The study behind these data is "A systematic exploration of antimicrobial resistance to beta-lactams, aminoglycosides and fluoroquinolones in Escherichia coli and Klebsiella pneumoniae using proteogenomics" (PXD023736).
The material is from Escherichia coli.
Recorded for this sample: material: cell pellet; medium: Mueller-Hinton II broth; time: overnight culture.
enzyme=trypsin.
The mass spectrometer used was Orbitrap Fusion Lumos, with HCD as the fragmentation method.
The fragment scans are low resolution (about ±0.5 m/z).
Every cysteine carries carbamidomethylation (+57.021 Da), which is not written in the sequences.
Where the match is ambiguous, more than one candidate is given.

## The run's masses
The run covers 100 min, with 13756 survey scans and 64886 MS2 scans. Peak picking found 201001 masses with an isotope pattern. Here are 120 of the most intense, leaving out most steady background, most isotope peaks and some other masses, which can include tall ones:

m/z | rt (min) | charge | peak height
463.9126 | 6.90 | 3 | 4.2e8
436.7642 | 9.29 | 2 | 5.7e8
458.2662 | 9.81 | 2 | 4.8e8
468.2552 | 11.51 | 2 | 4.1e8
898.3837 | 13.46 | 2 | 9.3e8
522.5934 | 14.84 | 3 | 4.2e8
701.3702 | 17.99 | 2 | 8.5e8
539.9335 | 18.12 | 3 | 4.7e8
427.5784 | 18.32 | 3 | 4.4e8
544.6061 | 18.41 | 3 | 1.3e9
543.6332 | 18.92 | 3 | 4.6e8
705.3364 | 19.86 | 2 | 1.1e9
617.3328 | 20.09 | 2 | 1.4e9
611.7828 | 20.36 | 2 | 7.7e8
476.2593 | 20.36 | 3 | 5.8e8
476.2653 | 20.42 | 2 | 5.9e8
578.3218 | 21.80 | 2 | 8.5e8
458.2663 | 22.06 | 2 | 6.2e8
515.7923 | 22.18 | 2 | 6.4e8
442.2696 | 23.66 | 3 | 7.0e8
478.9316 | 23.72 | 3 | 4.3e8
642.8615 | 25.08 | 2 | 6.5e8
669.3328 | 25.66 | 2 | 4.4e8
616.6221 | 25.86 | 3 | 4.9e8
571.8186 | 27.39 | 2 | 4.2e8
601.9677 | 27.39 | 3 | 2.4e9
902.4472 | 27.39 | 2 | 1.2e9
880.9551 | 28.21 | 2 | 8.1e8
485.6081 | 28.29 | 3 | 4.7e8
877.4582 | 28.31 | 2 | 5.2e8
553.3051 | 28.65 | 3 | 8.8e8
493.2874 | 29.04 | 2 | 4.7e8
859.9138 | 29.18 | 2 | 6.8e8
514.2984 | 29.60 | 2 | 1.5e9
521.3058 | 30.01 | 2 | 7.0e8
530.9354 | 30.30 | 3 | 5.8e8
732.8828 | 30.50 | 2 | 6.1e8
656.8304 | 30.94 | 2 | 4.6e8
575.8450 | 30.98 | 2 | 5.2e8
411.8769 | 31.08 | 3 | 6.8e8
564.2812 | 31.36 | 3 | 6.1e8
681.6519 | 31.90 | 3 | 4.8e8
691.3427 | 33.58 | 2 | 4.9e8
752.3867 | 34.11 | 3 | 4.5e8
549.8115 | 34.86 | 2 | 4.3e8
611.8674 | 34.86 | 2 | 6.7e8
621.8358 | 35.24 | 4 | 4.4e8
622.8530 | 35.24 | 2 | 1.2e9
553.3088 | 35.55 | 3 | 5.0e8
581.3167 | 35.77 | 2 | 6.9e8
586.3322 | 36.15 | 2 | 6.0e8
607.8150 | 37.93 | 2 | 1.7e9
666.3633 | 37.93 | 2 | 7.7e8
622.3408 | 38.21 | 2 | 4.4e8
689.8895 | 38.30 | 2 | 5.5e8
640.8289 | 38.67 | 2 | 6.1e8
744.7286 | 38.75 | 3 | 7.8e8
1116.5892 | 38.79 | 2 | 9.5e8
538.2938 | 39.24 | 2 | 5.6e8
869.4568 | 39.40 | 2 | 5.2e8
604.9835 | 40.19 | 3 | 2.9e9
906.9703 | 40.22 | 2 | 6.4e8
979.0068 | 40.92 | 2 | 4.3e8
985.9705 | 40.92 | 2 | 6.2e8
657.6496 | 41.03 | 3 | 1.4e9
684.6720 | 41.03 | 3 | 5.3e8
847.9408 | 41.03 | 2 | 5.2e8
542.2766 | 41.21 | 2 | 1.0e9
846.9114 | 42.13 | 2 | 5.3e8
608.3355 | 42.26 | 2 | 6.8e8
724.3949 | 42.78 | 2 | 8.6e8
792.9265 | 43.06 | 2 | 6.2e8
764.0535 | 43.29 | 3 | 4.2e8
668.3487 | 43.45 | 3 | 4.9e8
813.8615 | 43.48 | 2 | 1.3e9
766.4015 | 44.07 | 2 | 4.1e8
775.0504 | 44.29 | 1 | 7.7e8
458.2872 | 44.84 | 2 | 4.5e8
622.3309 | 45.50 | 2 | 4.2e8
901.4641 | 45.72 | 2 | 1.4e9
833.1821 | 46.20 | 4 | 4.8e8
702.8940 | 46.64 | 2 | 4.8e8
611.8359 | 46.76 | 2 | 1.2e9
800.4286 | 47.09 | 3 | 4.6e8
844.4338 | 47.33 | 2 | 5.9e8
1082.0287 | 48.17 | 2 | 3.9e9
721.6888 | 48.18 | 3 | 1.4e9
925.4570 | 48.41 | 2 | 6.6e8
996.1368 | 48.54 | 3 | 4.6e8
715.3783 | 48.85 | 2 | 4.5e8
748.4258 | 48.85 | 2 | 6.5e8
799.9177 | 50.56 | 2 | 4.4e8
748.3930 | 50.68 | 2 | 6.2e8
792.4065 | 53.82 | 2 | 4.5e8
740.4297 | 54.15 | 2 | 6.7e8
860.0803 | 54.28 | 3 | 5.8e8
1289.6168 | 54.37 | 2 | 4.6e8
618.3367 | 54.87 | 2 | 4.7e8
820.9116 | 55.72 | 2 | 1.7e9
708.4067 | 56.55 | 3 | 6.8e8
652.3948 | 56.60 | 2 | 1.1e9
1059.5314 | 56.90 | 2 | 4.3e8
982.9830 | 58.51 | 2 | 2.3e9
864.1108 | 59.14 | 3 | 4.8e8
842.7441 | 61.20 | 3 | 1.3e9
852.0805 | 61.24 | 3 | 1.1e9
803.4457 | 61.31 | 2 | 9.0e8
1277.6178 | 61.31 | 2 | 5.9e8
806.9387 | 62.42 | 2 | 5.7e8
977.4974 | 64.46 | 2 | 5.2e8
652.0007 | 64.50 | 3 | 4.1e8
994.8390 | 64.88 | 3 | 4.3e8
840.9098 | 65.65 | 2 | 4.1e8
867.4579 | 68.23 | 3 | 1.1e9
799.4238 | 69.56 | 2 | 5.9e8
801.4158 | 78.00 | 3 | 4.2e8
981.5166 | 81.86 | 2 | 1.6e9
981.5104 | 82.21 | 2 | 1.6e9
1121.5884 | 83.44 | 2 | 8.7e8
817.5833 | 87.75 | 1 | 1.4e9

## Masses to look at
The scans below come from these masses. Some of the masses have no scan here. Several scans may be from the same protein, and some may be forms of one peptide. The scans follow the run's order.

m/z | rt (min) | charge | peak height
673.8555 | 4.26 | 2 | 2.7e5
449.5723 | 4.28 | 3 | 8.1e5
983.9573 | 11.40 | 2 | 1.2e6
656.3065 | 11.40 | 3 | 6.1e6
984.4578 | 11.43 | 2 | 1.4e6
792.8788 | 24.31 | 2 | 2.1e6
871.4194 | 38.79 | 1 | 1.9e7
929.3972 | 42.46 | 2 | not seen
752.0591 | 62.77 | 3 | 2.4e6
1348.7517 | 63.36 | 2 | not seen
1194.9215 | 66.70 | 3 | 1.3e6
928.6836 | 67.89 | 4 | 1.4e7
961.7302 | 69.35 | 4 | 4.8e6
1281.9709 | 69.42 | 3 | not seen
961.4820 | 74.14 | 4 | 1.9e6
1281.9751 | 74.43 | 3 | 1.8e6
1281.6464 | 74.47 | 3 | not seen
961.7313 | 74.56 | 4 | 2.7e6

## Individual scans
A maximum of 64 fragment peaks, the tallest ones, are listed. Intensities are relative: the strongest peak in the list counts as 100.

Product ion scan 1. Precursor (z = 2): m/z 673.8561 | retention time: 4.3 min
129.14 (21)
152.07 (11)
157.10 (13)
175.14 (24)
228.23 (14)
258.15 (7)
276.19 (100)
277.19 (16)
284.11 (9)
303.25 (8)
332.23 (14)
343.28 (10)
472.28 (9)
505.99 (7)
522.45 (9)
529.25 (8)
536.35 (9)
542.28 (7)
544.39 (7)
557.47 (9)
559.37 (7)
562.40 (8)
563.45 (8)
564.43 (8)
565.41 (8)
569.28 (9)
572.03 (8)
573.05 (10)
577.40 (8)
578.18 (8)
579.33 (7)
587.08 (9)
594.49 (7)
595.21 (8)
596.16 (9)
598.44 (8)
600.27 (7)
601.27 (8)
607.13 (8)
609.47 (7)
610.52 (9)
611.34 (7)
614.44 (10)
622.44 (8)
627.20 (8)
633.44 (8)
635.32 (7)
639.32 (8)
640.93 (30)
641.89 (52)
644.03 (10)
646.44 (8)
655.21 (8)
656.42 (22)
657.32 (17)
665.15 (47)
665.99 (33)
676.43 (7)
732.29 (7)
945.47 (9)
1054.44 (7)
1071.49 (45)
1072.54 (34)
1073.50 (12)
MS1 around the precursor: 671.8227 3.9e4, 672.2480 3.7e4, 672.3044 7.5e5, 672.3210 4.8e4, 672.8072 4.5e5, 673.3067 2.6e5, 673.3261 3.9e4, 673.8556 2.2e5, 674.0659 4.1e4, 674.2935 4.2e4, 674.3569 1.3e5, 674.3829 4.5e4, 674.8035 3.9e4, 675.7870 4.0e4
Best hit: RAETVDGKVDTR
Estimated confidence: 0.90
Runners-up: -
Source protein: Respiratory nitrate reductase 1 beta chain (narH, P11349)
Marked peaks:
129.14 (21) "a1"
152.07 (11) "?"
157.10 (13) "y1-H2O"
175.14 (24) "y1"
228.23 (14) "b2"
258.15 (7) "y2-H2O"
276.19 (100) "y2"
277.19 (16) "?"
284.11 (9) "?"
303.25 (8) "?"
332.23 (14) "?"
343.28 (10) "?"
472.28 (9) "y4-H2O"
505.99 (7) "?"
522.45 (9) "?"
529.25 (8) "a5"
536.35 (9) "b10²⁺"
542.28 (7) "?"
544.39 (7) "?"
557.47 (9) "b5"
559.37 (7) "?"
562.40 (8) "?"
563.45 (8) "?"
564.43 (8) "?"
565.41 (8) "?"
569.28 (9) "?"
572.03 (8) "?"
573.05 (10) "?"
577.40 (8) "?"
578.18 (8) "?"
579.33 (7) "?"
587.08 (9) "b11²⁺ or y11-H2O²⁺"
594.49 (7) "?"
595.21 (8) "?"
596.16 (9) "y11²⁺"
598.44 (8) "?"
600.27 (7) "y5-H2O"
601.27 (8) "y5-NH3"
607.13 (8) "?"
609.47 (7) "?"
610.52 (9) "?"
611.34 (7) "?"
614.44 (10) "?"
622.44 (8) "?"
627.20 (8) "?"
633.44 (8) "?"
635.32 (7) "?"
639.32 (8) "?"
640.93 (30) "?"
641.89 (52) "?"
644.03 (10) "?"
646.44 (8) "?"
655.21 (8) "b6-NH3"
656.42 (22) "?"
657.32 (17) "?"
665.15 (47) "precursor-H2O²⁺"
665.99 (33) "?"
676.43 (7) "?"
732.29 (7) "?"
945.47 (9) "?"
1054.44 (7) "b10-NH3"
1071.49 (45) "b10"
1072.54 (34) "b10 iso1"
1073.50 (12) "?"

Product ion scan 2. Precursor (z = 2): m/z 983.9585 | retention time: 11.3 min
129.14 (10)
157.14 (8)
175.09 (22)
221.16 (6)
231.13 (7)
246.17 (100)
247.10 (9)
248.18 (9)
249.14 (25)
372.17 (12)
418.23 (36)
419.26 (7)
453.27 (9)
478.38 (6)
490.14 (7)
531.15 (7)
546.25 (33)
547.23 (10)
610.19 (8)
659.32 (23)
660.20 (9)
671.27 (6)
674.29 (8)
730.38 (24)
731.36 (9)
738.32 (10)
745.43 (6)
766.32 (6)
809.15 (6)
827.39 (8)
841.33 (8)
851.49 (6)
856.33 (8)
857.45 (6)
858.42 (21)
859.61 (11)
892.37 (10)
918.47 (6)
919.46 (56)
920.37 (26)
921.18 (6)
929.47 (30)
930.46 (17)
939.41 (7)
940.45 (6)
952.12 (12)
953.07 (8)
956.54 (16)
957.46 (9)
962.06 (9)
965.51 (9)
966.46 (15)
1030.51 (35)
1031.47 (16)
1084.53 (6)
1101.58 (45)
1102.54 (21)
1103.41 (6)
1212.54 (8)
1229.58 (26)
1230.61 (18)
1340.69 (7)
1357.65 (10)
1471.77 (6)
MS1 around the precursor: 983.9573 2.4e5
Best hit: M[Oxidation]TSCNQQATAQALKGDAR
Estimated confidence: 0.99
Runners-up: -
Source protein: Phosphate starvation-inducible protein PsiF (psiF, P0AFM4)
Marked peaks:
129.14 (10) "?"
157.14 (8) "y1-H2O"
175.09 (22) "y1"
221.16 (6) "a2"
231.13 (7) "b2-H2O"
246.17 (100) "y2"
247.10 (9) "?"
248.18 (9) "?"
249.14 (25) "b2"
372.17 (12) "?"
418.23 (36) "y4"
419.26 (7) "y4 iso1"
453.27 (9) "?"
478.38 (6) "?"
490.14 (7) "?"
531.15 (7) "?"
546.25 (33) "y5"
547.23 (10) "y5 iso1"
610.19 (8) "b5"
659.32 (23) "y6"
660.20 (9) "y6 iso1"
671.27 (6) "?"
674.29 (8) "?"
730.38 (24) "y7"
731.36 (9) "y7 iso1"
738.32 (10) "b6"
745.43 (6) "?"
766.32 (6) "?"
809.15 (6) "?"
827.39 (8) "?"
841.33 (8) "y8-NH3"
851.49 (6) "?"
856.33 (8) "?"
857.45 (6) "?"
858.42 (21) "y8"
859.61 (11) "y8 iso1"
892.37 (10) "?"
918.47 (6) "?"
919.46 (56) "?"
920.37 (26) "?"
921.18 (6) "?"
929.47 (30) "y9"
930.46 (17) "y9 iso1"
939.41 (7) "?"
940.45 (6) "?"
952.12 (12) "?"
953.07 (8) "?"
956.54 (16) "?"
957.46 (9) "?"
962.06 (9) "?"
965.51 (9) "?"
966.46 (15) "?"
1030.51 (35) "y10"
1031.47 (16) "y10 iso1"
1084.53 (6) "y11-NH3"
1101.58 (45) "y11"
1102.54 (21) "y11 iso1"
1103.41 (6) "?"
1212.54 (8) "y12-NH3"
1229.58 (26) "y12"
1230.61 (18) "y12 iso1"
1340.69 (7) "y13-NH3"
1357.65 (10) "y13"
1471.77 (6) "y14"

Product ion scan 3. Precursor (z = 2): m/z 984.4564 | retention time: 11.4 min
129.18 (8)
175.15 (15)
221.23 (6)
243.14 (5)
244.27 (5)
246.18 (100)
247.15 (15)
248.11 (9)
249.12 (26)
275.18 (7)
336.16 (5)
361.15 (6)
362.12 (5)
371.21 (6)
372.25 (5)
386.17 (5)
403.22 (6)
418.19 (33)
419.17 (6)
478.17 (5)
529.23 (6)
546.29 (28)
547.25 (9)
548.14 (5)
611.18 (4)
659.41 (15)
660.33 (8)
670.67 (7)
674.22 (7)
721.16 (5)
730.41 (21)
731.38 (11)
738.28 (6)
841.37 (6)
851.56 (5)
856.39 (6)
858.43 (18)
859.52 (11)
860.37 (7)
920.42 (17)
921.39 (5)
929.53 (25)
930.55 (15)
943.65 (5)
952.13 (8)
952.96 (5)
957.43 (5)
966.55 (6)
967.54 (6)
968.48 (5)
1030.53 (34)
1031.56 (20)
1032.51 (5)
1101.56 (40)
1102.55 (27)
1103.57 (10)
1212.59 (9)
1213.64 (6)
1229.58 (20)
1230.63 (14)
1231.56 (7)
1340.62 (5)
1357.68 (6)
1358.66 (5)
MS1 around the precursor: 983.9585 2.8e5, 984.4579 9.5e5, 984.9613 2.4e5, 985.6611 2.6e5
Best hit: M[Oxidation]TSCNQQATAQALKGDAR selected as M+1
Estimated confidence: 0.75
Runners-up: M[Oxidation]TSCN[Deamidated]QQATAQALKGDAR, 0.15; M[Oxidation]TSCNQQ[Deamidated]ATAQALKGDAR, 0.05
Source protein: Phosphate starvation-inducible protein PsiF (psiF, P0AFM4)
Marked peaks (top candidate):
129.18 (8) "?"
175.15 (15) "y1"
221.23 (6) "a2"
243.14 (5) "?"
244.27 (5) "?"
246.18 (100) "y2"
247.15 (15) "?"
248.11 (9) "?"
249.12 (26) "b2"
275.18 (7) "?"
336.16 (5) "b3"
361.15 (6) "y3"
362.12 (5) "?"
371.21 (6) "?"
372.25 (5) "?"
386.17 (5) "?"
403.22 (6) "?"
418.19 (33) "y4"
419.17 (6) "y4 iso1"
478.17 (5) "b4-H2O"
529.23 (6) "y5-NH3"
546.29 (28) "y5"
547.25 (9) "y5 iso1"
548.14 (5) "?"
611.18 (4) "?"
659.41 (15) "y6"
660.33 (8) "y6 iso1"
670.67 (7) "?"
674.22 (7) "?"
721.16 (5) "b6-NH3"
730.41 (21) "y7"
731.38 (11) "y7 iso1"
738.28 (6) "b6"
841.37 (6) "y8-NH3"
851.56 (5) "?"
856.39 (6) "?"
858.43 (18) "y8"
859.52 (11) "y8 iso1"
860.37 (7) "?"
920.42 (17) "b8-NH3"
921.39 (5) "b8-NH3 iso1"
929.53 (25) "y9"
930.55 (15) "y9 iso1"
943.65 (5) "?"
952.13 (8) "?"
952.96 (5) "?"
957.43 (5) "?"
966.55 (6) "?"
967.54 (6) "?"
968.48 (5) "?"
1030.53 (34) "y10"
1031.56 (20) "y10 iso1"
1032.51 (5) "?"
1101.56 (40) "y11"
1102.55 (27) "y11 iso1"
1103.57 (10) "?"
1212.59 (9) "y12-NH3"
1213.64 (6) "y12-NH3 iso1"
1229.58 (20) "y12"
1230.63 (14) "y12 iso1"
1231.56 (7) "?"
1340.62 (5) "y13-NH3"
1357.68 (6) "y13"
1358.66 (5) "y13 iso1"

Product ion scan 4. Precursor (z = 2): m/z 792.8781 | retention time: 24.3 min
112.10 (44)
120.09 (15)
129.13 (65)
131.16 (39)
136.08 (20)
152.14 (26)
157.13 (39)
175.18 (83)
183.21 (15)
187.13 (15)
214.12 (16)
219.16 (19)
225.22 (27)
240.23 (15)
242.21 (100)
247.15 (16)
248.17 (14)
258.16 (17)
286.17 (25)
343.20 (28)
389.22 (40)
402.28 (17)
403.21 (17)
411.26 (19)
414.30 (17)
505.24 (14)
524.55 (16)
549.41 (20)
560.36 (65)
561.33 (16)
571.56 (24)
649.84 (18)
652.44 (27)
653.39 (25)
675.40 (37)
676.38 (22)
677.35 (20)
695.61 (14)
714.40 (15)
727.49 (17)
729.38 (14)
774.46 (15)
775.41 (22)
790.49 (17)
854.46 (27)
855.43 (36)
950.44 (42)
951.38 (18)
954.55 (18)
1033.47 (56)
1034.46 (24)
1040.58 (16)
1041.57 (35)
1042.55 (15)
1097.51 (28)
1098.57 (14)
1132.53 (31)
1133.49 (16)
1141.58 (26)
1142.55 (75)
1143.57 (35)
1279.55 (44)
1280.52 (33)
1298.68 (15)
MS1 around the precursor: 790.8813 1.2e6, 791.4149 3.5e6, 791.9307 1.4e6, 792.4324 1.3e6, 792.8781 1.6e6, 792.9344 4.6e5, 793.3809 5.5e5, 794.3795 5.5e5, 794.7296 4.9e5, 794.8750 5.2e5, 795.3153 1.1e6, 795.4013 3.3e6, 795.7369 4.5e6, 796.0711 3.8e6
Best hit: IQFVM[Oxidation]CDDGSLKR
Estimated confidence: 0.99
Runners-up: -
Source protein: Recombination-associated protein RdgC (rdgC, Q8XEA1)
Marked peaks:
112.10 (44) "?"
120.09 (15) "imm. F"
129.13 (65) "?"
131.16 (39) "?"
136.08 (20) "?"
152.14 (26) "?"
157.13 (39) "y1-H2O"
175.18 (83) "y1"
183.21 (15) "?"
187.13 (15) "?"
214.12 (16) "a2"
219.16 (19) "?"
225.22 (27) "b2-NH3"
240.23 (15) "?"
242.21 (100) "b2"
247.15 (16) "?"
248.17 (14) "?"
258.16 (17) "?"
286.17 (25) "y2-NH3"
343.20 (28) "?"
389.22 (40) "b3"
402.28 (17) "?"
403.21 (17) "?"
411.26 (19) "?"
414.30 (17) "?"
505.24 (14) "?"
524.55 (16) "?"
549.41 (20) "y9²⁺"
560.36 (65) "y5"
561.33 (16) "y5 iso1"
571.56 (24) "?"
649.84 (18) "?"
652.44 (27) "?"
653.39 (25) "?"
675.40 (37) "y6"
676.38 (22) "?"
677.35 (20) "?"
695.61 (14) "?"
714.40 (15) "?"
727.49 (17) "?"
729.38 (14) "?"
774.46 (15) "?"
775.41 (22) "?"
790.49 (17) "y7"
854.46 (27) "?"
855.43 (36) "?"
950.44 (42) "y8"
951.38 (18) "y8 iso1"
954.55 (18) "?"
1033.47 (56) "?"
1034.46 (24) "?"
1040.58 (16) "?"
1041.57 (35) "?"
1042.55 (15) "?"
1097.51 (28) "y9"
1098.57 (14) "y9 iso1"
1132.53 (31) "?"
1133.49 (16) "?"
1141.58 (26) "?"
1142.55 (75) "?"
1143.57 (35) "?"
1279.55 (44) "?"
1280.52 (33) "?"
1298.68 (15) "?"

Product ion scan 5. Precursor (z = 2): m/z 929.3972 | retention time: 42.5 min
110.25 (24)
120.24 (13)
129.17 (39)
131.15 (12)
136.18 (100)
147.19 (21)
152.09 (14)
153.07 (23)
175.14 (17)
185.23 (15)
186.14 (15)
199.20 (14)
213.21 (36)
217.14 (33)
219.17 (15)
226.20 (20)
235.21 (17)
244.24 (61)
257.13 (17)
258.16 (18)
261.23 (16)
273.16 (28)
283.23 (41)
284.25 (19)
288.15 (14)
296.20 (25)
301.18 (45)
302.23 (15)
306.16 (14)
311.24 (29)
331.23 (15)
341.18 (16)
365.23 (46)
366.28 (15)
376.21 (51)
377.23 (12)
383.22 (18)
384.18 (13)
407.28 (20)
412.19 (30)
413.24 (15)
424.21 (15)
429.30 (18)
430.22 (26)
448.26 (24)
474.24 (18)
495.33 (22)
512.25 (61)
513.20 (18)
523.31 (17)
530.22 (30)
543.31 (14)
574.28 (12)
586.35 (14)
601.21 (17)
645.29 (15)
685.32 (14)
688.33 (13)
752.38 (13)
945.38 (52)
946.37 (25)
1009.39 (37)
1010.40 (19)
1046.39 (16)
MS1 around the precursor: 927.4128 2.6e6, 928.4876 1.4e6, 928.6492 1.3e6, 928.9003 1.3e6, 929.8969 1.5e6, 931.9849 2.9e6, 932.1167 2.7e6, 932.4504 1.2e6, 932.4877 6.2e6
Best hit: [Gln->pyro-Glu]-QLASM[Oxidation]AFTPCGSQDM[Oxidation]AK
Estimated confidence: 0.99
Runners-up: -
Source protein: Recombination-associated protein RdgC (rdgC, Q8XEA1)
Marked peaks:
110.25 (24) "?"
120.24 (13) "imm. F"
129.17 (39) "y1-H2O"
131.15 (12) "?"
136.18 (100) "?"
147.19 (21) "y1"
152.09 (14) "?"
153.07 (23) "?"
175.14 (17) "?"
185.23 (15) "?"
186.14 (15) "?"
199.20 (14) "?"
213.21 (36) "?"
217.14 (33) "?"
219.17 (15) "?"
226.20 (20) "?"
235.21 (17) "?"
244.24 (61) "?"
257.13 (17) "?"
258.16 (18) "?"
261.23 (16) "?"
273.16 (28) "?"
283.23 (41) "?"
284.25 (19) "?"
288.15 (14) "?"
296.20 (25) "b3"
301.18 (45) "?"
302.23 (15) "?"
306.16 (14) "?"
311.24 (29) "?"
331.23 (15) "?"
341.18 (16) "?"
365.23 (46) "y3"
366.28 (15) "?"
376.21 (51) "?"
377.23 (12) "?"
383.22 (18) "b4"
384.18 (13) "?"
407.28 (20) "?"
412.19 (30) "?"
413.24 (15) "?"
424.21 (15) "?"
429.30 (18) "?"
430.22 (26) "?"
448.26 (24) "?"
474.24 (18) "?"
495.33 (22) "?"
512.25 (61) "b5-H2O"
513.20 (18) "?"
523.31 (17) "?"
530.22 (30) "b5"
543.31 (14) "?"
574.28 (12) "?"
586.35 (14) "?"
601.21 (17) "b6"
645.29 (15) "?"
685.32 (14) "?"
688.33 (13) "?"
752.38 (13) "y7"
945.38 (52) "?"
946.37 (25) "?"
1009.39 (37) "y9"
1010.40 (19) "y9 iso1"
1046.39 (16) "?"

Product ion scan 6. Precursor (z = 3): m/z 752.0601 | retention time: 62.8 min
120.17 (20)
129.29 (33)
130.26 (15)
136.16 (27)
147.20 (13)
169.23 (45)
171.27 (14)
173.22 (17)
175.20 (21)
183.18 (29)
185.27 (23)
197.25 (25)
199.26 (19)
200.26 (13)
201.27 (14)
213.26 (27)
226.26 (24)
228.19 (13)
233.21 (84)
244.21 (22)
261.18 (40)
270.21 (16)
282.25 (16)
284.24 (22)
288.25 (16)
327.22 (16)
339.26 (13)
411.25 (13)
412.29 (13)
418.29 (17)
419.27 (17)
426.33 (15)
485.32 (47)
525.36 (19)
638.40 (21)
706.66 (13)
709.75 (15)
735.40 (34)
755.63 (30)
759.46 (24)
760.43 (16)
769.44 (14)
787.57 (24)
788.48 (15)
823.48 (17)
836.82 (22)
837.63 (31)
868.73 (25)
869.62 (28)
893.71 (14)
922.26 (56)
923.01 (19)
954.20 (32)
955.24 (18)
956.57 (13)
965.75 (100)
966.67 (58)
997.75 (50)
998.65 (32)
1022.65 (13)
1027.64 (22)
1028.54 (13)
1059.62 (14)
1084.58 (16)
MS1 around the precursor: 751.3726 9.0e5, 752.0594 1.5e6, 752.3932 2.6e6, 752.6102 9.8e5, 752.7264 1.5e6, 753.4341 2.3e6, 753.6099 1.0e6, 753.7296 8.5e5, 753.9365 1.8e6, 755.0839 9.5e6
Best hit: M[Oxidation]LSGLYGVLRPLDLM[Oxidation]QPYR
Estimated confidence: 0.99
Runners-up: -
Source protein: UPF0246 protein YaaA (yaaA, Q8XA76)
Marked peaks:
120.17 (20) "?"
129.29 (33) "?"
130.26 (15) "?"
136.16 (27) "imm. Y"
147.20 (13) "?"
169.23 (45) "?"
171.27 (14) "?"
173.22 (17) "?"
175.20 (21) "y1"
183.18 (29) "?"
185.27 (23) "?"
197.25 (25) "?"
199.26 (19) "?"
200.26 (13) "?"
201.27 (14) "?"
213.26 (27) "?"
226.26 (24) "?"
228.19 (13) "?"
233.21 (84) "a2"
244.21 (22) "?"
261.18 (40) "b2"
270.21 (16) "?"
282.25 (16) "y4²⁺"
284.24 (22) "?"
288.25 (16) "?"
327.22 (16) "?"
339.26 (13) "?"
411.25 (13) "?"
412.29 (13) "y6²⁺"
418.29 (17) "y3-NH3"
419.27 (17) "?"
426.33 (15) "?"
485.32 (47) "?"
525.36 (19) "?"
638.40 (21) "?"
706.66 (13) "?"
709.75 (15) "y11²⁺"
735.40 (34) "?"
755.63 (30) "?"
759.46 (24) "?"
760.43 (16) "?"
769.44 (14) "?"
787.57 (24) "y13²⁺"
788.48 (15) "?"
823.48 (17) "y6"
836.82 (22) "?"
837.63 (31) "b15-H2O²⁺ or b8"
868.73 (25) "?"
869.62 (28) "?"
893.71 (14) "?"
922.26 (56) "?"
923.01 (19) "?"
954.20 (32) "y16²⁺"
955.24 (18) "?"
956.57 (13) "?"
965.75 (100) "?"
966.67 (58) "?"
997.75 (50) "y17²⁺"
998.65 (32) "?"
1022.65 (13) "?"
1027.64 (22) "?"
1028.54 (13) "?"
1059.62 (14) "?"
1084.58 (16) "?"

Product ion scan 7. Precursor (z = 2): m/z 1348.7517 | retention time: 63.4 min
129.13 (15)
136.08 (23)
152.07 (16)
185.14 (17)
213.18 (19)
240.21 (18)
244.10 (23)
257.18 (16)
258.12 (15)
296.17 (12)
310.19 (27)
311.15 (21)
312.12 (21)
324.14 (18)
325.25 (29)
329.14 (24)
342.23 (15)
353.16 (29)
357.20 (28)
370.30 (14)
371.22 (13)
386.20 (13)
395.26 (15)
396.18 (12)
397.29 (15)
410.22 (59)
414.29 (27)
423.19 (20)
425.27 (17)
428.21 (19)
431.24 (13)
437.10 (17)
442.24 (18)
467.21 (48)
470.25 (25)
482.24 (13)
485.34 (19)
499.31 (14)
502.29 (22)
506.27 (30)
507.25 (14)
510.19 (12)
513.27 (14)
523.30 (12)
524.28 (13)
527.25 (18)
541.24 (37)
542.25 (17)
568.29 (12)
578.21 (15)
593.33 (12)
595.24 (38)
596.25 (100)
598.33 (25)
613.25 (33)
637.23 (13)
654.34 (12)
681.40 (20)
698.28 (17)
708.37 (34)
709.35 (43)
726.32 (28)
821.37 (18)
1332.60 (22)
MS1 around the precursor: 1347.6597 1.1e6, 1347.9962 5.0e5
Best hit: VIEQAIKDGIPLSVIEAAQQSPVYK
Estimated confidence: 0.90
Runners-up: -
Source protein: Respiratory nitrate reductase 1 beta chain (narH, P11349)
Marked peaks:
129.13 (15) "y1-H2O"
136.08 (23) "imm. Y"
152.07 (16) "?"
185.14 (17) "a2"
213.18 (19) "b2"
240.21 (18) "?"
244.10 (23) "?"
257.18 (16) "?"
258.12 (15) "?"
296.17 (12) "?"
310.19 (27) "y2"
311.15 (21) "?"
312.12 (21) "?"
324.14 (18) "b3-H2O"
325.25 (29) "?"
329.14 (24) "?"
342.23 (15) "b3"
353.16 (29) "?"
357.20 (28) "?"
370.30 (14) "?"
371.22 (13) "?"
386.20 (13) "?"
395.26 (15) "?"
396.18 (12) "?"
397.29 (15) "?"
410.22 (59) "?"
414.29 (27) "?"
423.19 (20) "?"
425.27 (17) "?"
428.21 (19) "?"
431.24 (13) "?"
437.10 (17) "?"
442.24 (18) "a4"
467.21 (48) "?"
470.25 (25) "b4"
482.24 (13) "?"
485.34 (19) "?"
499.31 (14) "?"
502.29 (22) "?"
506.27 (30) "y4"
507.25 (14) "y4 iso1"
510.19 (12) "?"
513.27 (14) "a5"
523.30 (12) "b5-H2O"
524.28 (13) "b5-NH3"
527.25 (18) "?"
541.24 (37) "b5"
542.25 (17) "b5 iso1"
568.29 (12) "?"
578.21 (15) "?"
593.33 (12) "y5"
595.24 (38) "?"
596.25 (100) "?"
598.33 (25) "?"
613.25 (33) "?"
637.23 (13) "?"
654.34 (12) "b6"
681.40 (20) "?"
698.28 (17) "?"
708.37 (34) "?"
709.35 (43) "?"
726.32 (28) "?"
821.37 (18) "?"
1332.60 (22) "y12"

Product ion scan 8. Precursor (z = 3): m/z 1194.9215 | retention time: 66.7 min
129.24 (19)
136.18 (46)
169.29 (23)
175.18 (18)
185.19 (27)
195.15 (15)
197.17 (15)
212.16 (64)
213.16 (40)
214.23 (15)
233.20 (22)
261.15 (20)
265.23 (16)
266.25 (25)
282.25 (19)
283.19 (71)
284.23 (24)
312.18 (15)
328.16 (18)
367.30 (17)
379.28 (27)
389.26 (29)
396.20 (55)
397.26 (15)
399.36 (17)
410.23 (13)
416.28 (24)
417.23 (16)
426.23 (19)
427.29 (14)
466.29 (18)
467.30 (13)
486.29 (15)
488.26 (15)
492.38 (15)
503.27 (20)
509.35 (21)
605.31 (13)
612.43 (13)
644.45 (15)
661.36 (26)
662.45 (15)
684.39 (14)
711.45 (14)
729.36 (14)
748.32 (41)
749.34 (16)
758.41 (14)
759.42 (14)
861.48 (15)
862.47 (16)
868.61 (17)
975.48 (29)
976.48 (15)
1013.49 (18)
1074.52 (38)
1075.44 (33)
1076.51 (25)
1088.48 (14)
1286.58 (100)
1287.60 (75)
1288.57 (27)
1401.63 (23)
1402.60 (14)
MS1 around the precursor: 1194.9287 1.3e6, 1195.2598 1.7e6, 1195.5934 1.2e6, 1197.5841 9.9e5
Best hit: NPALITM[Oxidation]FDRPTFSAGAVYIDPDVNISGTSPSGR
Estimated confidence: 0.90
Runners-up: -
Source protein: Long-chain fatty acid transport protein (fadL, Q8XCN6)
Marked peaks:
129.24 (19) "?"
136.18 (46) "imm. Y"
169.29 (23) "?"
175.18 (18) "y1"
185.19 (27) "?"
195.15 (15) "b2-NH3"
197.17 (15) "?"
212.16 (64) "b2"
213.16 (40) "?"
214.23 (15) "?"
233.20 (22) "?"
261.15 (20) "?"
265.23 (16) "b3-H2O"
266.25 (25) "?"
282.25 (19) "?"
283.19 (71) "b3"
284.23 (24) "?"
312.18 (15) "?"
328.16 (18) "?"
367.30 (17) "?"
379.28 (27) "b4-NH3 or b7²⁺"
389.26 (29) "?"
396.20 (55) "b4"
397.26 (15) "b4 iso1"
399.36 (17) "?"
410.23 (13) "?"
416.28 (24) "y4"
417.23 (16) "?"
426.23 (19) "?"
427.29 (14) "?"
466.29 (18) "?"
467.30 (13) "?"
486.29 (15) "?"
488.26 (15) "y10²⁺"
492.38 (15) "b5-NH3"
503.27 (20) "y5"
509.35 (21) "b5"
605.31 (13) "?"
612.43 (13) "?"
644.45 (15) "?"
661.36 (26) "y7"
662.45 (15) "?"
684.39 (14) "?"
711.45 (14) "?"
729.36 (14) "a7"
748.32 (41) "y8"
749.34 (16) "y8 iso1"
758.41 (14) "?"
759.42 (14) "?"
861.48 (15) "y9"
862.47 (16) "?"
868.61 (17) "b16²⁺"
975.48 (29) "y10"
976.48 (15) "y10 iso1"
1013.49 (18) "?"
1074.52 (38) "y11"
1075.44 (33) "y11 iso1"
1076.51 (25) "?"
1088.48 (14) "?"
1286.58 (100) "y13"
1287.60 (75) "y13 iso1"
1288.57 (27) "?"
1401.63 (23) "y14"
1402.60 (14) "y14 iso1"

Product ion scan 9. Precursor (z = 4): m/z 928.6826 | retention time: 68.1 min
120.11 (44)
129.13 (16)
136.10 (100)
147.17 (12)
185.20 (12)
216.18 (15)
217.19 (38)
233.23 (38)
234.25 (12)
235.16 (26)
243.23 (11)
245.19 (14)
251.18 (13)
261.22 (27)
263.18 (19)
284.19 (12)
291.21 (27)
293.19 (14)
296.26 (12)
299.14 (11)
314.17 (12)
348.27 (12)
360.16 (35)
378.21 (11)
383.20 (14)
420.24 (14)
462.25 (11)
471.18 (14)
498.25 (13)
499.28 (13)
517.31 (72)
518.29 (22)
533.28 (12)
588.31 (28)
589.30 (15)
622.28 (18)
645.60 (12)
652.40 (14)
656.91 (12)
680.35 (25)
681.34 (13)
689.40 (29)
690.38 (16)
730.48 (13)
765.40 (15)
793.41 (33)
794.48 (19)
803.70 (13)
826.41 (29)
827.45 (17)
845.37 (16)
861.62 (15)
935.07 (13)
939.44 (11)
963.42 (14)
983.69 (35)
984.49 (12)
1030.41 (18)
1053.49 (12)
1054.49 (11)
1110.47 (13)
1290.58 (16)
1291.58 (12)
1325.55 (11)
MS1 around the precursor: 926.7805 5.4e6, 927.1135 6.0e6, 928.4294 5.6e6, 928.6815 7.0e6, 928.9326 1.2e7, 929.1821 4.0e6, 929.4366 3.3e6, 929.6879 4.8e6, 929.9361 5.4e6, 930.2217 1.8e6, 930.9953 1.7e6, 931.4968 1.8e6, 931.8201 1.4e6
Best hit: IFANPHLPGIDDYYEPFDFDYQNLHTAPEGSK selected as M+1
Estimated confidence: 0.85
Runners-up: other, 0.15
Source protein: Respiratory nitrate reductase 1 beta chain (narH, P11349)
Marked peaks:
120.11 (44) "imm. F"
129.13 (16) "y1-H2O"
136.10 (100) "imm. Y"
147.17 (12) "y1"
185.20 (12) "?"
216.18 (15) "y2-H2O"
217.19 (38) "y2-NH3"
233.23 (38) "a2"
234.25 (12) "?"
235.16 (26) "?"
243.23 (11) "b2-H2O"
245.19 (14) "?"
251.18 (13) "?"
261.22 (27) "b2"
263.18 (19) "?"
284.19 (12) "?"
291.21 (27) "y3"
293.19 (14) "?"
296.26 (12) "?"
299.14 (11) "?"
314.17 (12) "b3-H2O"
348.27 (12) "?"
360.16 (35) "?"
378.21 (11) "?"
383.20 (14) "?"
420.24 (14) "y4"
462.25 (11) "?"
471.18 (14) "?"
498.25 (13) "?"
499.28 (13) "y5-H2O"
517.31 (72) "y5"
518.29 (22) "y5 iso1"
533.28 (12) "?"
588.31 (28) "y6"
589.30 (15) "?"
622.28 (18) "?"
645.60 (12) "?"
652.40 (14) "a6"
656.91 (12) "?"
680.35 (25) "b6"
681.34 (13) "b6 iso1"
689.40 (29) "y7"
690.38 (16) "y7 iso1"
730.48 (13) "y13²⁺"
765.40 (15) "a7"
793.41 (33) "b7"
794.48 (19) "b7 iso1"
803.70 (13) "?"
826.41 (29) "y8"
827.45 (17) "y8 iso1"
845.37 (16) "?"
861.62 (15) "y15²⁺"
935.07 (13) "y16²⁺"
939.44 (11) "y9"
963.42 (14) "?"
983.69 (35) "y17²⁺"
984.49 (12) "?"
1030.41 (18) "?"
1053.49 (12) "y10"
1054.49 (11) "?"
1110.47 (13) "?"
1290.58 (16) "b12"
1291.58 (12) "b12 iso1"
1325.55 (11) "?"

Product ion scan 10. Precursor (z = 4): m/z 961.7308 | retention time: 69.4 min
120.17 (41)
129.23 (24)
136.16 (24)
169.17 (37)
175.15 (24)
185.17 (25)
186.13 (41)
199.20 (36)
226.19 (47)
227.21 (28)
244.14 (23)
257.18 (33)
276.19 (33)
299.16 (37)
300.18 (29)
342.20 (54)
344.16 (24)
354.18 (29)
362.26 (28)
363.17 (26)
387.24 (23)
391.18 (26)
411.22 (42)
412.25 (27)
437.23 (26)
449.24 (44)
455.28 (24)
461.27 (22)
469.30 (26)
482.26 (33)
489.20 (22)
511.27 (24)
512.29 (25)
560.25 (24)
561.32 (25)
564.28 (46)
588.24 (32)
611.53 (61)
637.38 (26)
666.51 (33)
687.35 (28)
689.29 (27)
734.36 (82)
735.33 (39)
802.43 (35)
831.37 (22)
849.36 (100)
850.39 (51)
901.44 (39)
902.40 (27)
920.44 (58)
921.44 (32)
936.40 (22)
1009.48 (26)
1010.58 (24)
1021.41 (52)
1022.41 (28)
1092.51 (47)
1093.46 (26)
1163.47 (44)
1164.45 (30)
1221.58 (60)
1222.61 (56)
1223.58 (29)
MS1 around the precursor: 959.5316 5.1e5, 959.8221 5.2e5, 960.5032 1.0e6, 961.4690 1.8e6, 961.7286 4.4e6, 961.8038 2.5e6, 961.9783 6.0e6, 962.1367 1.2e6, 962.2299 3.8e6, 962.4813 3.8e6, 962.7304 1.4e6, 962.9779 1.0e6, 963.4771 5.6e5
Best hit: FAGDLGQLVAGQIM[Oxidation]QSPAGKTPQGQALAATAN[Deamidated]GIDSNTK
Estimated confidence: 0.85
Runners-up: other, 0.15
Source protein: Long-chain fatty acid transport protein (fadL, Q8XCN6)
Marked peaks:
120.17 (41) "imm. F"
129.23 (24) "?"
136.16 (24) "?"
169.17 (37) "?"
175.15 (24) "?"
185.17 (25) "?"
186.13 (41) "?"
199.20 (36) "?"
226.19 (47) "?"
227.21 (28) "?"
244.14 (23) "?"
257.18 (33) "?"
276.19 (33) "b3"
299.16 (37) "?"
300.18 (29) "?"
342.20 (54) "?"
344.16 (24) "y3-H2O"
354.18 (29) "?"
362.26 (28) "y3"
363.17 (26) "?"
387.24 (23) "?"
391.18 (26) "b4"
411.22 (42) "?"
412.25 (27) "?"
437.23 (26) "?"
449.24 (44) "y4"
455.28 (24) "?"
461.27 (22) "?"
469.30 (26) "?"
482.26 (33) "?"
489.20 (22) "?"
511.27 (24) "y10²⁺"
512.29 (25) "?"
560.25 (24) "?"
561.32 (25) "b6"
564.28 (46) "y5"
588.24 (32) "?"
611.53 (61) "?"
637.38 (26) "?"
666.51 (33) "?"
687.35 (28) "?"
689.29 (27) "b7"
734.36 (82) "y7"
735.33 (39) "y7 iso1"
802.43 (35) "b8"
831.37 (22) "y8-H2O or y17²⁺"
849.36 (100) "y8"
850.39 (51) "y8 iso1"
901.44 (39) "b9"
902.40 (27) "?"
920.44 (58) "y9"
921.44 (32) "y9 iso1"
936.40 (22) "?"
1009.48 (26) "?"
1010.58 (24) "?"
1021.41 (52) "y10"
1022.41 (28) "y10 iso1"
1092.51 (47) "y11"
1093.46 (26) "y11 iso1"
1163.47 (44) "y12"
1164.45 (30) "y12 iso1"
1221.58 (60) "?"
1222.61 (56) "?"
1223.58 (29) "?"

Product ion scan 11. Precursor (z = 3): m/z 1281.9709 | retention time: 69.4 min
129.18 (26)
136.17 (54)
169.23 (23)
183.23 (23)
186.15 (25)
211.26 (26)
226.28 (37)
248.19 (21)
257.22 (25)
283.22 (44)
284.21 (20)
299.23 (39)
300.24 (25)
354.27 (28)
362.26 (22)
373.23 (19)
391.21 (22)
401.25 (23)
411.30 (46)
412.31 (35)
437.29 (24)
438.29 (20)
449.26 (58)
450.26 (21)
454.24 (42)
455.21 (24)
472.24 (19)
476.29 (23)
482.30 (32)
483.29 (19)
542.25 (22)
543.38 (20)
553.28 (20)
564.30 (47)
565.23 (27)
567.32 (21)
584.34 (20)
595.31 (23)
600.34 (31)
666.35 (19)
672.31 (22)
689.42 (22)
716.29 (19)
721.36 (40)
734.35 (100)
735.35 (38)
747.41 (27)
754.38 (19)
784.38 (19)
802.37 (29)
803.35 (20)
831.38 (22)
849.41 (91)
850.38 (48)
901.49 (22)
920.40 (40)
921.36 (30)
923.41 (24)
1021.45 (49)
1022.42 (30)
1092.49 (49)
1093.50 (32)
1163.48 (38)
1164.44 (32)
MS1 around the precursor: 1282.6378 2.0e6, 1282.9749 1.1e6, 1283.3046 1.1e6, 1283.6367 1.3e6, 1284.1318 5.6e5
Same neutral mass as scan 10, at another charge and at about the same time. Recurring here: scan 10's y4, y5, y7, y8, y9, y10, y11 and y12.
Best hit: FAGDLGQLVAGQIM[Oxidation]QSPAGKTPQGQALAATAN[Deamidated]GIDSNTK
Estimated confidence: 0.85
Runners-up: other, 0.15
Source protein: Long-chain fatty acid transport protein (fadL, Q8XCN6)
Marked peaks:
129.18 (26) "y1-H2O"
136.17 (54) "?"
169.23 (23) "?"
183.23 (23) "?"
186.15 (25) "?"
211.26 (26) "?"
226.28 (37) "?"
248.19 (21) "y2"
257.22 (25) "?"
283.22 (44) "?"
284.21 (20) "?"
299.23 (39) "?"
300.24 (25) "?"
354.27 (28) "?"
362.26 (22) "y3"
373.23 (19) "?"
391.21 (22) "b4"
401.25 (23) "?"
411.30 (46) "?"
412.31 (35) "?"
437.29 (24) "?"
438.29 (20) "?"
449.26 (58) "y4"
450.26 (21) "y4 iso1"
454.24 (42) "?"
455.21 (24) "?"
472.24 (19) "?"
476.29 (23) "?"
482.30 (32) "?"
483.29 (19) "?"
542.25 (22) "?"
543.38 (20) "?"
553.28 (20) "?"
564.30 (47) "y5"
565.23 (27) "?"
567.32 (21) "?"
584.34 (20) "?"
595.31 (23) "?"
600.34 (31) "?"
666.35 (19) "?"
672.31 (22) "b7-NH3"
689.42 (22) "b7"
716.29 (19) "y7-H2O"
721.36 (40) "?"
734.35 (100) "y7"
735.35 (38) "y7 iso1"
747.41 (27) "?"
754.38 (19) "?"
784.38 (19) "b8-H2O"
802.37 (29) "b8"
803.35 (20) "b8 iso1"
831.38 (22) "y8-H2O or y17²⁺"
849.41 (91) "y8"
850.38 (48) "y8 iso1"
901.49 (22) "b9"
920.40 (40) "y9"
921.36 (30) "y9 iso1"
923.41 (24) "?"
1021.45 (49) "y10"
1022.42 (30) "y10 iso1"
1092.49 (49) "y11"
1093.50 (32) "y11 iso1"
1163.48 (38) "y12"
1164.44 (32) "y12 iso1"

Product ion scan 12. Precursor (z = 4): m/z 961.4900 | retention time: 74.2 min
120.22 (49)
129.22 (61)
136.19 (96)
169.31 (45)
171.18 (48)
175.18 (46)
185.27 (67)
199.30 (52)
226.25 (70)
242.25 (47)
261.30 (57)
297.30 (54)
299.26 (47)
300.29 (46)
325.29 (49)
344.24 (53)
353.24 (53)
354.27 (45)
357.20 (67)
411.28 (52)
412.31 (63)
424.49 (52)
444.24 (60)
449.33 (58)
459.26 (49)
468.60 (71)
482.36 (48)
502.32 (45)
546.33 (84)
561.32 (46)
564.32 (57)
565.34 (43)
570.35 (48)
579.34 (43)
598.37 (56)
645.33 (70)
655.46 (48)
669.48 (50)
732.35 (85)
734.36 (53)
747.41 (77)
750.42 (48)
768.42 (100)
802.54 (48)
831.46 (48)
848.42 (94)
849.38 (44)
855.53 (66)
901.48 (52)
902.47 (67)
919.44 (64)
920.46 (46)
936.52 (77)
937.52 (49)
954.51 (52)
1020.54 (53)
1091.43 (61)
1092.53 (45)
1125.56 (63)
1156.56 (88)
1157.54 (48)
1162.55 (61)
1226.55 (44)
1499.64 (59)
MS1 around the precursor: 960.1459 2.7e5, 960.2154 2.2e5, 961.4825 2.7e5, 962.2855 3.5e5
Relative to scan 11, the neutral mass is about 0.96 Da lighter. Shared peaks include that scan's b8, b9, y4, y5 and y7.
Best hit: FAGDLGQLVAGQIM[Oxidation]QSPAGKTPQGQALAATANGIDSNTK
Estimated confidence: 0.90
Runners-up: -
Source protein: Long-chain fatty acid transport protein (fadL, Q8XCN6)
Marked peaks:
120.22 (49) "imm. F"
129.22 (61) "?"
136.19 (96) "?"
169.31 (45) "?"
171.18 (48) "?"
175.18 (46) "?"
185.27 (67) "?"
199.30 (52) "?"
226.25 (70) "?"
242.25 (47) "?"
261.30 (57) "?"
297.30 (54) "?"
299.26 (47) "?"
300.29 (46) "?"
325.29 (49) "?"
344.24 (53) "?"
353.24 (53) "?"
354.27 (45) "?"
357.20 (67) "?"
411.28 (52) "?"
412.31 (63) "?"
424.49 (52) "?"
444.24 (60) "?"
449.33 (58) "y4"
459.26 (49) "?"
468.60 (71) "?"
482.36 (48) "?"
502.32 (45) "?"
546.33 (84) "?"
561.32 (46) "b6"
564.32 (57) "y5"
565.34 (43) "?"
570.35 (48) "?"
579.34 (43) "?"
598.37 (56) "?"
645.33 (70) "?"
655.46 (48) "?"
669.48 (50) "?"
732.35 (85) "?"
734.36 (53) "y7"
747.41 (77) "?"
750.42 (48) "?"
768.42 (100) "?"
802.54 (48) "b8"
831.46 (48) "?"
848.42 (94) "y8"
849.38 (44) "y8 iso1"
855.53 (66) "?"
901.48 (52) "b9"
902.47 (67) "?"
919.44 (64) "y9"
920.46 (46) "y9 iso1"
936.52 (77) "?"
937.52 (49) "?"
954.51 (52) "b10-H2O"
1020.54 (53) "y10"
1091.43 (61) "y11"
1092.53 (45) "?"
1125.56 (63) "?"
1156.56 (88) "b23²⁺"
1157.54 (48) "?"
1162.55 (61) "y12"
1226.55 (44) "?"
1499.64 (59) "?"

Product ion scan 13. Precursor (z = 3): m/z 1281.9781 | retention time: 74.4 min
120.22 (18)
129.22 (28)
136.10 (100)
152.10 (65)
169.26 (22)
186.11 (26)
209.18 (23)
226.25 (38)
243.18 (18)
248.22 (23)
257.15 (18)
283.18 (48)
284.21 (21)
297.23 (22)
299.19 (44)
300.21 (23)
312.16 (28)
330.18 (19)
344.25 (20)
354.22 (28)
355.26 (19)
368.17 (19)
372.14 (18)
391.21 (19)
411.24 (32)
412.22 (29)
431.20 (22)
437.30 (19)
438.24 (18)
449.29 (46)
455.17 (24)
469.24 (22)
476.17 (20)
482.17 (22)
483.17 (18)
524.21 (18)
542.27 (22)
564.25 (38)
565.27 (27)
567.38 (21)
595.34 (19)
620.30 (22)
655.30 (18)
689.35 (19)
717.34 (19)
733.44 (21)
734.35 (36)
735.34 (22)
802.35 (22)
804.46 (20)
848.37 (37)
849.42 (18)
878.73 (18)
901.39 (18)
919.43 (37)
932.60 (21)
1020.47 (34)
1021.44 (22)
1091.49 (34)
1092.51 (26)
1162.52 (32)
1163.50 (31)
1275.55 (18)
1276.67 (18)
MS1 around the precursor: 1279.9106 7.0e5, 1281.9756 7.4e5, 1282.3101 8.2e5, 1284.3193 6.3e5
Best hit: FAGDLGQLVAGQIM[Oxidation]QSPAGKTPQGQALAATANGIDSNTK selected as M+1
Estimated confidence: 0.45
Runners-up: FAGDLGQLVAGQ[Deamidated]IM[Oxidation]QSPAGKTPQGQALAATANGIDSNTK, 0.15; FAGDLGQLVAGQIM[Oxidation]Q[Deamidated]SPAGKTPQGQALAATANGIDSNTK, 0.10; FAGDLGQLVAGQIM[Oxidation]QSPAGKTPQ[Deamidated]GQALAATANGIDSNTK, 0.05; other, 0.25
Source protein: Long-chain fatty acid transport protein (fadL, Q8XCN6), if the peptide is right
Marked peaks (top candidate):
120.22 (18) "?"
129.22 (28) "?"
136.10 (100) "?"
152.10 (65) "?"
169.26 (22) "?"
186.11 (26) "?"
209.18 (23) "?"
226.25 (38) "?"
243.18 (18) "?"
248.22 (23) "y2"
257.15 (18) "?"
283.18 (48) "?"
284.21 (21) "?"
297.23 (22) "?"
299.19 (44) "?"
300.21 (23) "?"
312.16 (28) "?"
330.18 (19) "?"
344.25 (20) "?"
354.22 (28) "?"
355.26 (19) "?"
368.17 (19) "?"
372.14 (18) "?"
391.21 (19) "b4"
411.24 (32) "?"
412.22 (29) "?"
431.20 (22) "y4-H2O"
437.30 (19) "?"
438.24 (18) "?"
449.29 (46) "y4"
455.17 (24) "?"
469.24 (22) "?"
476.17 (20) "?"
482.17 (22) "?"
483.17 (18) "?"
524.21 (18) "?"
542.27 (22) "?"
564.25 (38) "y5"
565.27 (27) "?"
567.38 (21) "?"
595.34 (19) "?"
620.30 (22) "?"
655.30 (18) "?"
689.35 (19) "b7"
717.34 (19) "y7-NH3"
733.44 (21) "?"
734.35 (36) "y7"
735.34 (22) "y7 iso1"
802.35 (22) "b8"
804.46 (20) "?"
848.37 (37) "y8"
849.42 (18) "y8 iso1"
878.73 (18) "?"
901.39 (18) "b9 or y9-H2O"
919.43 (37) "y9"
932.60 (21) "?"
1020.47 (34) "y10"
1021.44 (22) "y10 iso1"
1091.49 (34) "y11"
1092.51 (26) "?"
1162.52 (32) "y12"
1163.50 (31) "?"
1275.55 (18) "y13"
1276.67 (18) "?"

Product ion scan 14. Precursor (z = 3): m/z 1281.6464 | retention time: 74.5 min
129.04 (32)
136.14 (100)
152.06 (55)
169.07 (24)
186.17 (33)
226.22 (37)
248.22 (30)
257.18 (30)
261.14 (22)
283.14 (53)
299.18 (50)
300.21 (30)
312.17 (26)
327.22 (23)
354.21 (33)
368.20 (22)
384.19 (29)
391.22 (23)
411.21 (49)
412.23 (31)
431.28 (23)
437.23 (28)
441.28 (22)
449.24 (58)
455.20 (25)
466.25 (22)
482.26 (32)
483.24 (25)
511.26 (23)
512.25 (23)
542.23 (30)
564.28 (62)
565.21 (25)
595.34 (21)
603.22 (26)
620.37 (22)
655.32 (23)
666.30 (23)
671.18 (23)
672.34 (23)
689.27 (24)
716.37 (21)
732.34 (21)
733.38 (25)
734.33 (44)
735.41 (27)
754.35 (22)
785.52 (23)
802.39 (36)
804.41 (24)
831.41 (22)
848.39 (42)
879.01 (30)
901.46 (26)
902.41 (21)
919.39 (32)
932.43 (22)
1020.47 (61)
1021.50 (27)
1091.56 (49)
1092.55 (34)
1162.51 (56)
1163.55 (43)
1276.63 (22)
Same neutral mass as scan 12, in a different charge state and at about the same time. Shared peaks include scan 12's y4, y5, y7, y8, y9, y10, y11 and y12.
Best hit: FAGDLGQLVAGQIM[Oxidation]QSPAGKTPQGQALAATANGIDSNTK
Estimated confidence: 0.90
Runners-up: -
Source protein: Long-chain fatty acid transport protein (fadL, Q8XCN6)
Marked peaks:
129.04 (32) "y1-H2O"
136.14 (100) "?"
152.06 (55) "?"
169.07 (24) "?"
186.17 (33) "?"
226.22 (37) "?"
248.22 (30) "y2"
257.18 (30) "?"
261.14 (22) "?"
283.14 (53) "?"
299.18 (50) "?"
300.21 (30) "?"
312.17 (26) "?"
327.22 (23) "?"
354.21 (33) "?"
368.20 (22) "?"
384.19 (29) "?"
391.22 (23) "b4"
411.21 (49) "?"
412.23 (31) "?"
431.28 (23) "y4-H2O"
437.23 (28) "?"
441.28 (22) "?"
449.24 (58) "y4"
455.20 (25) "?"
466.25 (22) "?"
482.26 (32) "?"
483.24 (25) "?"
511.26 (23) "?"
512.25 (23) "?"
542.23 (30) "?"
564.28 (62) "y5"
565.21 (25) "y5 iso1"
595.34 (21) "?"
603.22 (26) "?"
620.37 (22) "?"
655.32 (23) "?"
666.30 (23) "?"
671.18 (23) "?"
672.34 (23) "b7-NH3"
689.27 (24) "b7"
716.37 (21) "y7-H2O"
732.34 (21) "?"
733.38 (25) "?"
734.33 (44) "y7"
735.41 (27) "y7 iso1"
754.35 (22) "?"
785.52 (23) "?"
802.39 (36) "b8"
804.41 (24) "?"
831.41 (22) "y8-NH3"
848.39 (42) "y8"
879.01 (30) "y18²⁺"
901.46 (26) "b9"
902.41 (21) "?"
919.39 (32) "y9"
932.43 (22) "?"
1020.47 (61) "y10"
1021.50 (27) "y10 iso1"
1091.56 (49) "y11"
1092.55 (34) "?"
1162.51 (56) "y12"
1163.55 (43) "y12 iso1"
1276.63 (22) "?"

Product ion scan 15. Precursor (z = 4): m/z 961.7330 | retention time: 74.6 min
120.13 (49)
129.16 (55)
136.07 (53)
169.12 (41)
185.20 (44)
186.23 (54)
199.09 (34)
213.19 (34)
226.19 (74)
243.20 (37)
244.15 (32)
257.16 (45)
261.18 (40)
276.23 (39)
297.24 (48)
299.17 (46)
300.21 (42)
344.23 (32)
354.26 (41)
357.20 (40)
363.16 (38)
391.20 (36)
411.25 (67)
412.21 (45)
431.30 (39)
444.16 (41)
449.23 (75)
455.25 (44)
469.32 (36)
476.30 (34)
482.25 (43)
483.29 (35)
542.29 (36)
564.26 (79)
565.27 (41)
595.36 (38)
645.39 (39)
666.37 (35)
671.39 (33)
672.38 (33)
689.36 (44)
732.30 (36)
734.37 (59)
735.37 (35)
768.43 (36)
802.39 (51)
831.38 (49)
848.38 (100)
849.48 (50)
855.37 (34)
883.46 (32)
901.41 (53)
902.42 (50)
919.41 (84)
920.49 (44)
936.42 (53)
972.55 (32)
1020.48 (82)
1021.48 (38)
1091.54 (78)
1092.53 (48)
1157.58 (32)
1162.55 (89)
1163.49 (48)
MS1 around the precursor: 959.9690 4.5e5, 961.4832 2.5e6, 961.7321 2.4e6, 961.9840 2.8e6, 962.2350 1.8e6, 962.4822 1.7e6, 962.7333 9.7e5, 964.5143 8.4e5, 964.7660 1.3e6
Same precursor as scan 10, but 5 min later. Recurring here: scan 10's b4, b7, b8, b9, y4, y5, y7 and y10.
Best hit: FAGDLGQLVAGQIM[Oxidation]QSPAGKTPQGQALAATAN[Deamidated]GIDSNTK
Estimated confidence: 0.65
Runners-up: FAGDLGQLVAGQIM[Oxidation]QSPAGKTPQGQALAATANGIDSNTK selected as M+1, 0.10; FAGDLGQLVAGQIM[Oxidation]Q[Deamidated]SPAGKTPQGQALAATANGIDSNTK, 0.05; other, 0.20
Source protein: Long-chain fatty acid transport protein (fadL, Q8XCN6), if the peptide is right
Marked peaks (top candidate):
120.13 (49) "imm. F"
129.16 (55) "?"
136.07 (53) "?"
169.12 (41) "?"
185.20 (44) "?"
186.23 (54) "?"
199.09 (34) "?"
213.19 (34) "?"
226.19 (74) "?"
243.20 (37) "?"
244.15 (32) "?"
257.16 (45) "?"
261.18 (40) "?"
276.23 (39) "?"
297.24 (48) "?"
299.17 (46) "?"
300.21 (42) "?"
344.23 (32) "?"
354.26 (41) "?"
357.20 (40) "?"
363.16 (38) "?"
391.20 (36) "b4"
411.25 (67) "?"
412.21 (45) "?"
431.30 (39) "?"
444.16 (41) "?"
449.23 (75) "y4"
455.25 (44) "?"
469.32 (36) "?"
476.30 (34) "?"
482.25 (43) "?"
483.29 (35) "?"
542.29 (36) "?"
564.26 (79) "y5"
565.27 (41) "?"
595.36 (38) "?"
645.39 (39) "?"
666.37 (35) "?"
671.39 (33) "?"
672.38 (33) "?"
689.36 (44) "b7"
732.30 (36) "?"
734.37 (59) "y7"
735.37 (35) "y7 iso1"
768.43 (36) "?"
802.39 (51) "b8"
831.38 (49) "?"
848.38 (100) "?"
849.48 (50) "?"
855.37 (34) "?"
883.46 (32) "?"
901.41 (53) "b9"
902.42 (50) "?"
919.41 (84) "?"
920.49 (44) "?"
936.42 (53) "?"
972.55 (32) "b10"
1020.48 (82) "?"
1021.48 (38) "y10"
1091.54 (78) "?"
1092.53 (48) "?"
1157.58 (32) "b12"
1162.55 (89) "?"
1163.49 (48) "?"

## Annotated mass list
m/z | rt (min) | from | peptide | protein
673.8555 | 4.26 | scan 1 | RAETVDGKVDTR | narH
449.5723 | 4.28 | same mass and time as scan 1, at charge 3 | RAETVDGKVDTR | narH
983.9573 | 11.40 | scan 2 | M[Oxidation]TSCNQQATAQALKGDAR | psiF
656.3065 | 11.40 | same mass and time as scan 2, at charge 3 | M[Oxidation]TSCNQQATAQALKGDAR | psiF
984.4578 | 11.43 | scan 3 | M[Oxidation]TSCNQQATAQALKGDAR selected as M+1 (uncertain) | psiF
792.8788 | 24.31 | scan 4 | IQFVM[Oxidation]CDDGSLKR | rdgC
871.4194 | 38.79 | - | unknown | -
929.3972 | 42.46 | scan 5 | [Gln->pyro-Glu]-QLASM[Oxidation]AFTPCGSQDM[Oxidation]AK | rdgC
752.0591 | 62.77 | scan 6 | M[Oxidation]LSGLYGVLRPLDLM[Oxidation]QPYR | yaaA
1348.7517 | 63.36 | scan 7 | VIEQAIKDGIPLSVIEAAQQSPVYK | narH
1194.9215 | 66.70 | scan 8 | NPALITM[Oxidation]FDRPTFSAGAVYIDPDVNISGTSPSGR | fadL
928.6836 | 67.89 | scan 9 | IFANPHLPGIDDYYEPFDFDYQNLHTAPEGSK selected as M+1 | narH
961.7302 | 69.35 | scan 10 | FAGDLGQLVAGQIM[Oxidation]QSPAGKTPQGQALAATAN[Deamidated]GIDSNTK | fadL
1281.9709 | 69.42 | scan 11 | FAGDLGQLVAGQIM[Oxidation]QSPAGKTPQGQALAATAN[Deamidated]GIDSNTK | fadL
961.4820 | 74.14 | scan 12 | FAGDLGQLVAGQIM[Oxidation]QSPAGKTPQGQALAATANGIDSNTK | fadL
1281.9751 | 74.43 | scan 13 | FAGDLGQLVAGQIM[Oxidation]QSPAGKTPQGQALAATANGIDSNTK selected as M+1 (only a guess) | fadL, if the peptide is right
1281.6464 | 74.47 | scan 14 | FAGDLGQLVAGQIM[Oxidation]QSPAGKTPQGQALAATANGIDSNTK | fadL
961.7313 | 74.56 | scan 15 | FAGDLGQLVAGQIM[Oxidation]QSPAGKTPQGQALAATAN[Deamidated]GIDSNTK (uncertain) | fadL, if the peptide is right

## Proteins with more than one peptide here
- Scans 1, 7 and 9: 3 peptides of Respiratory nitrate reductase 1 beta chain (narH, P11349). These scans cover residues 88-119, 308-332 and 417-428 of its 512 residues.
- Scans 4 and 5: 2 peptides of Recombination-associated protein RdgC (rdgC, Q8XEA1). These scans cover residues 26-42 and 240-252 of its 303 residues.
- Scans 8, 10, 11, 12 and 14: 2 peptides of Long-chain fatty acid transport protein (fadL, Q8XCN6). These scans cover residues 58-91 and 183-221 of its 446 residues. Scans 13 and 15 may belong here too.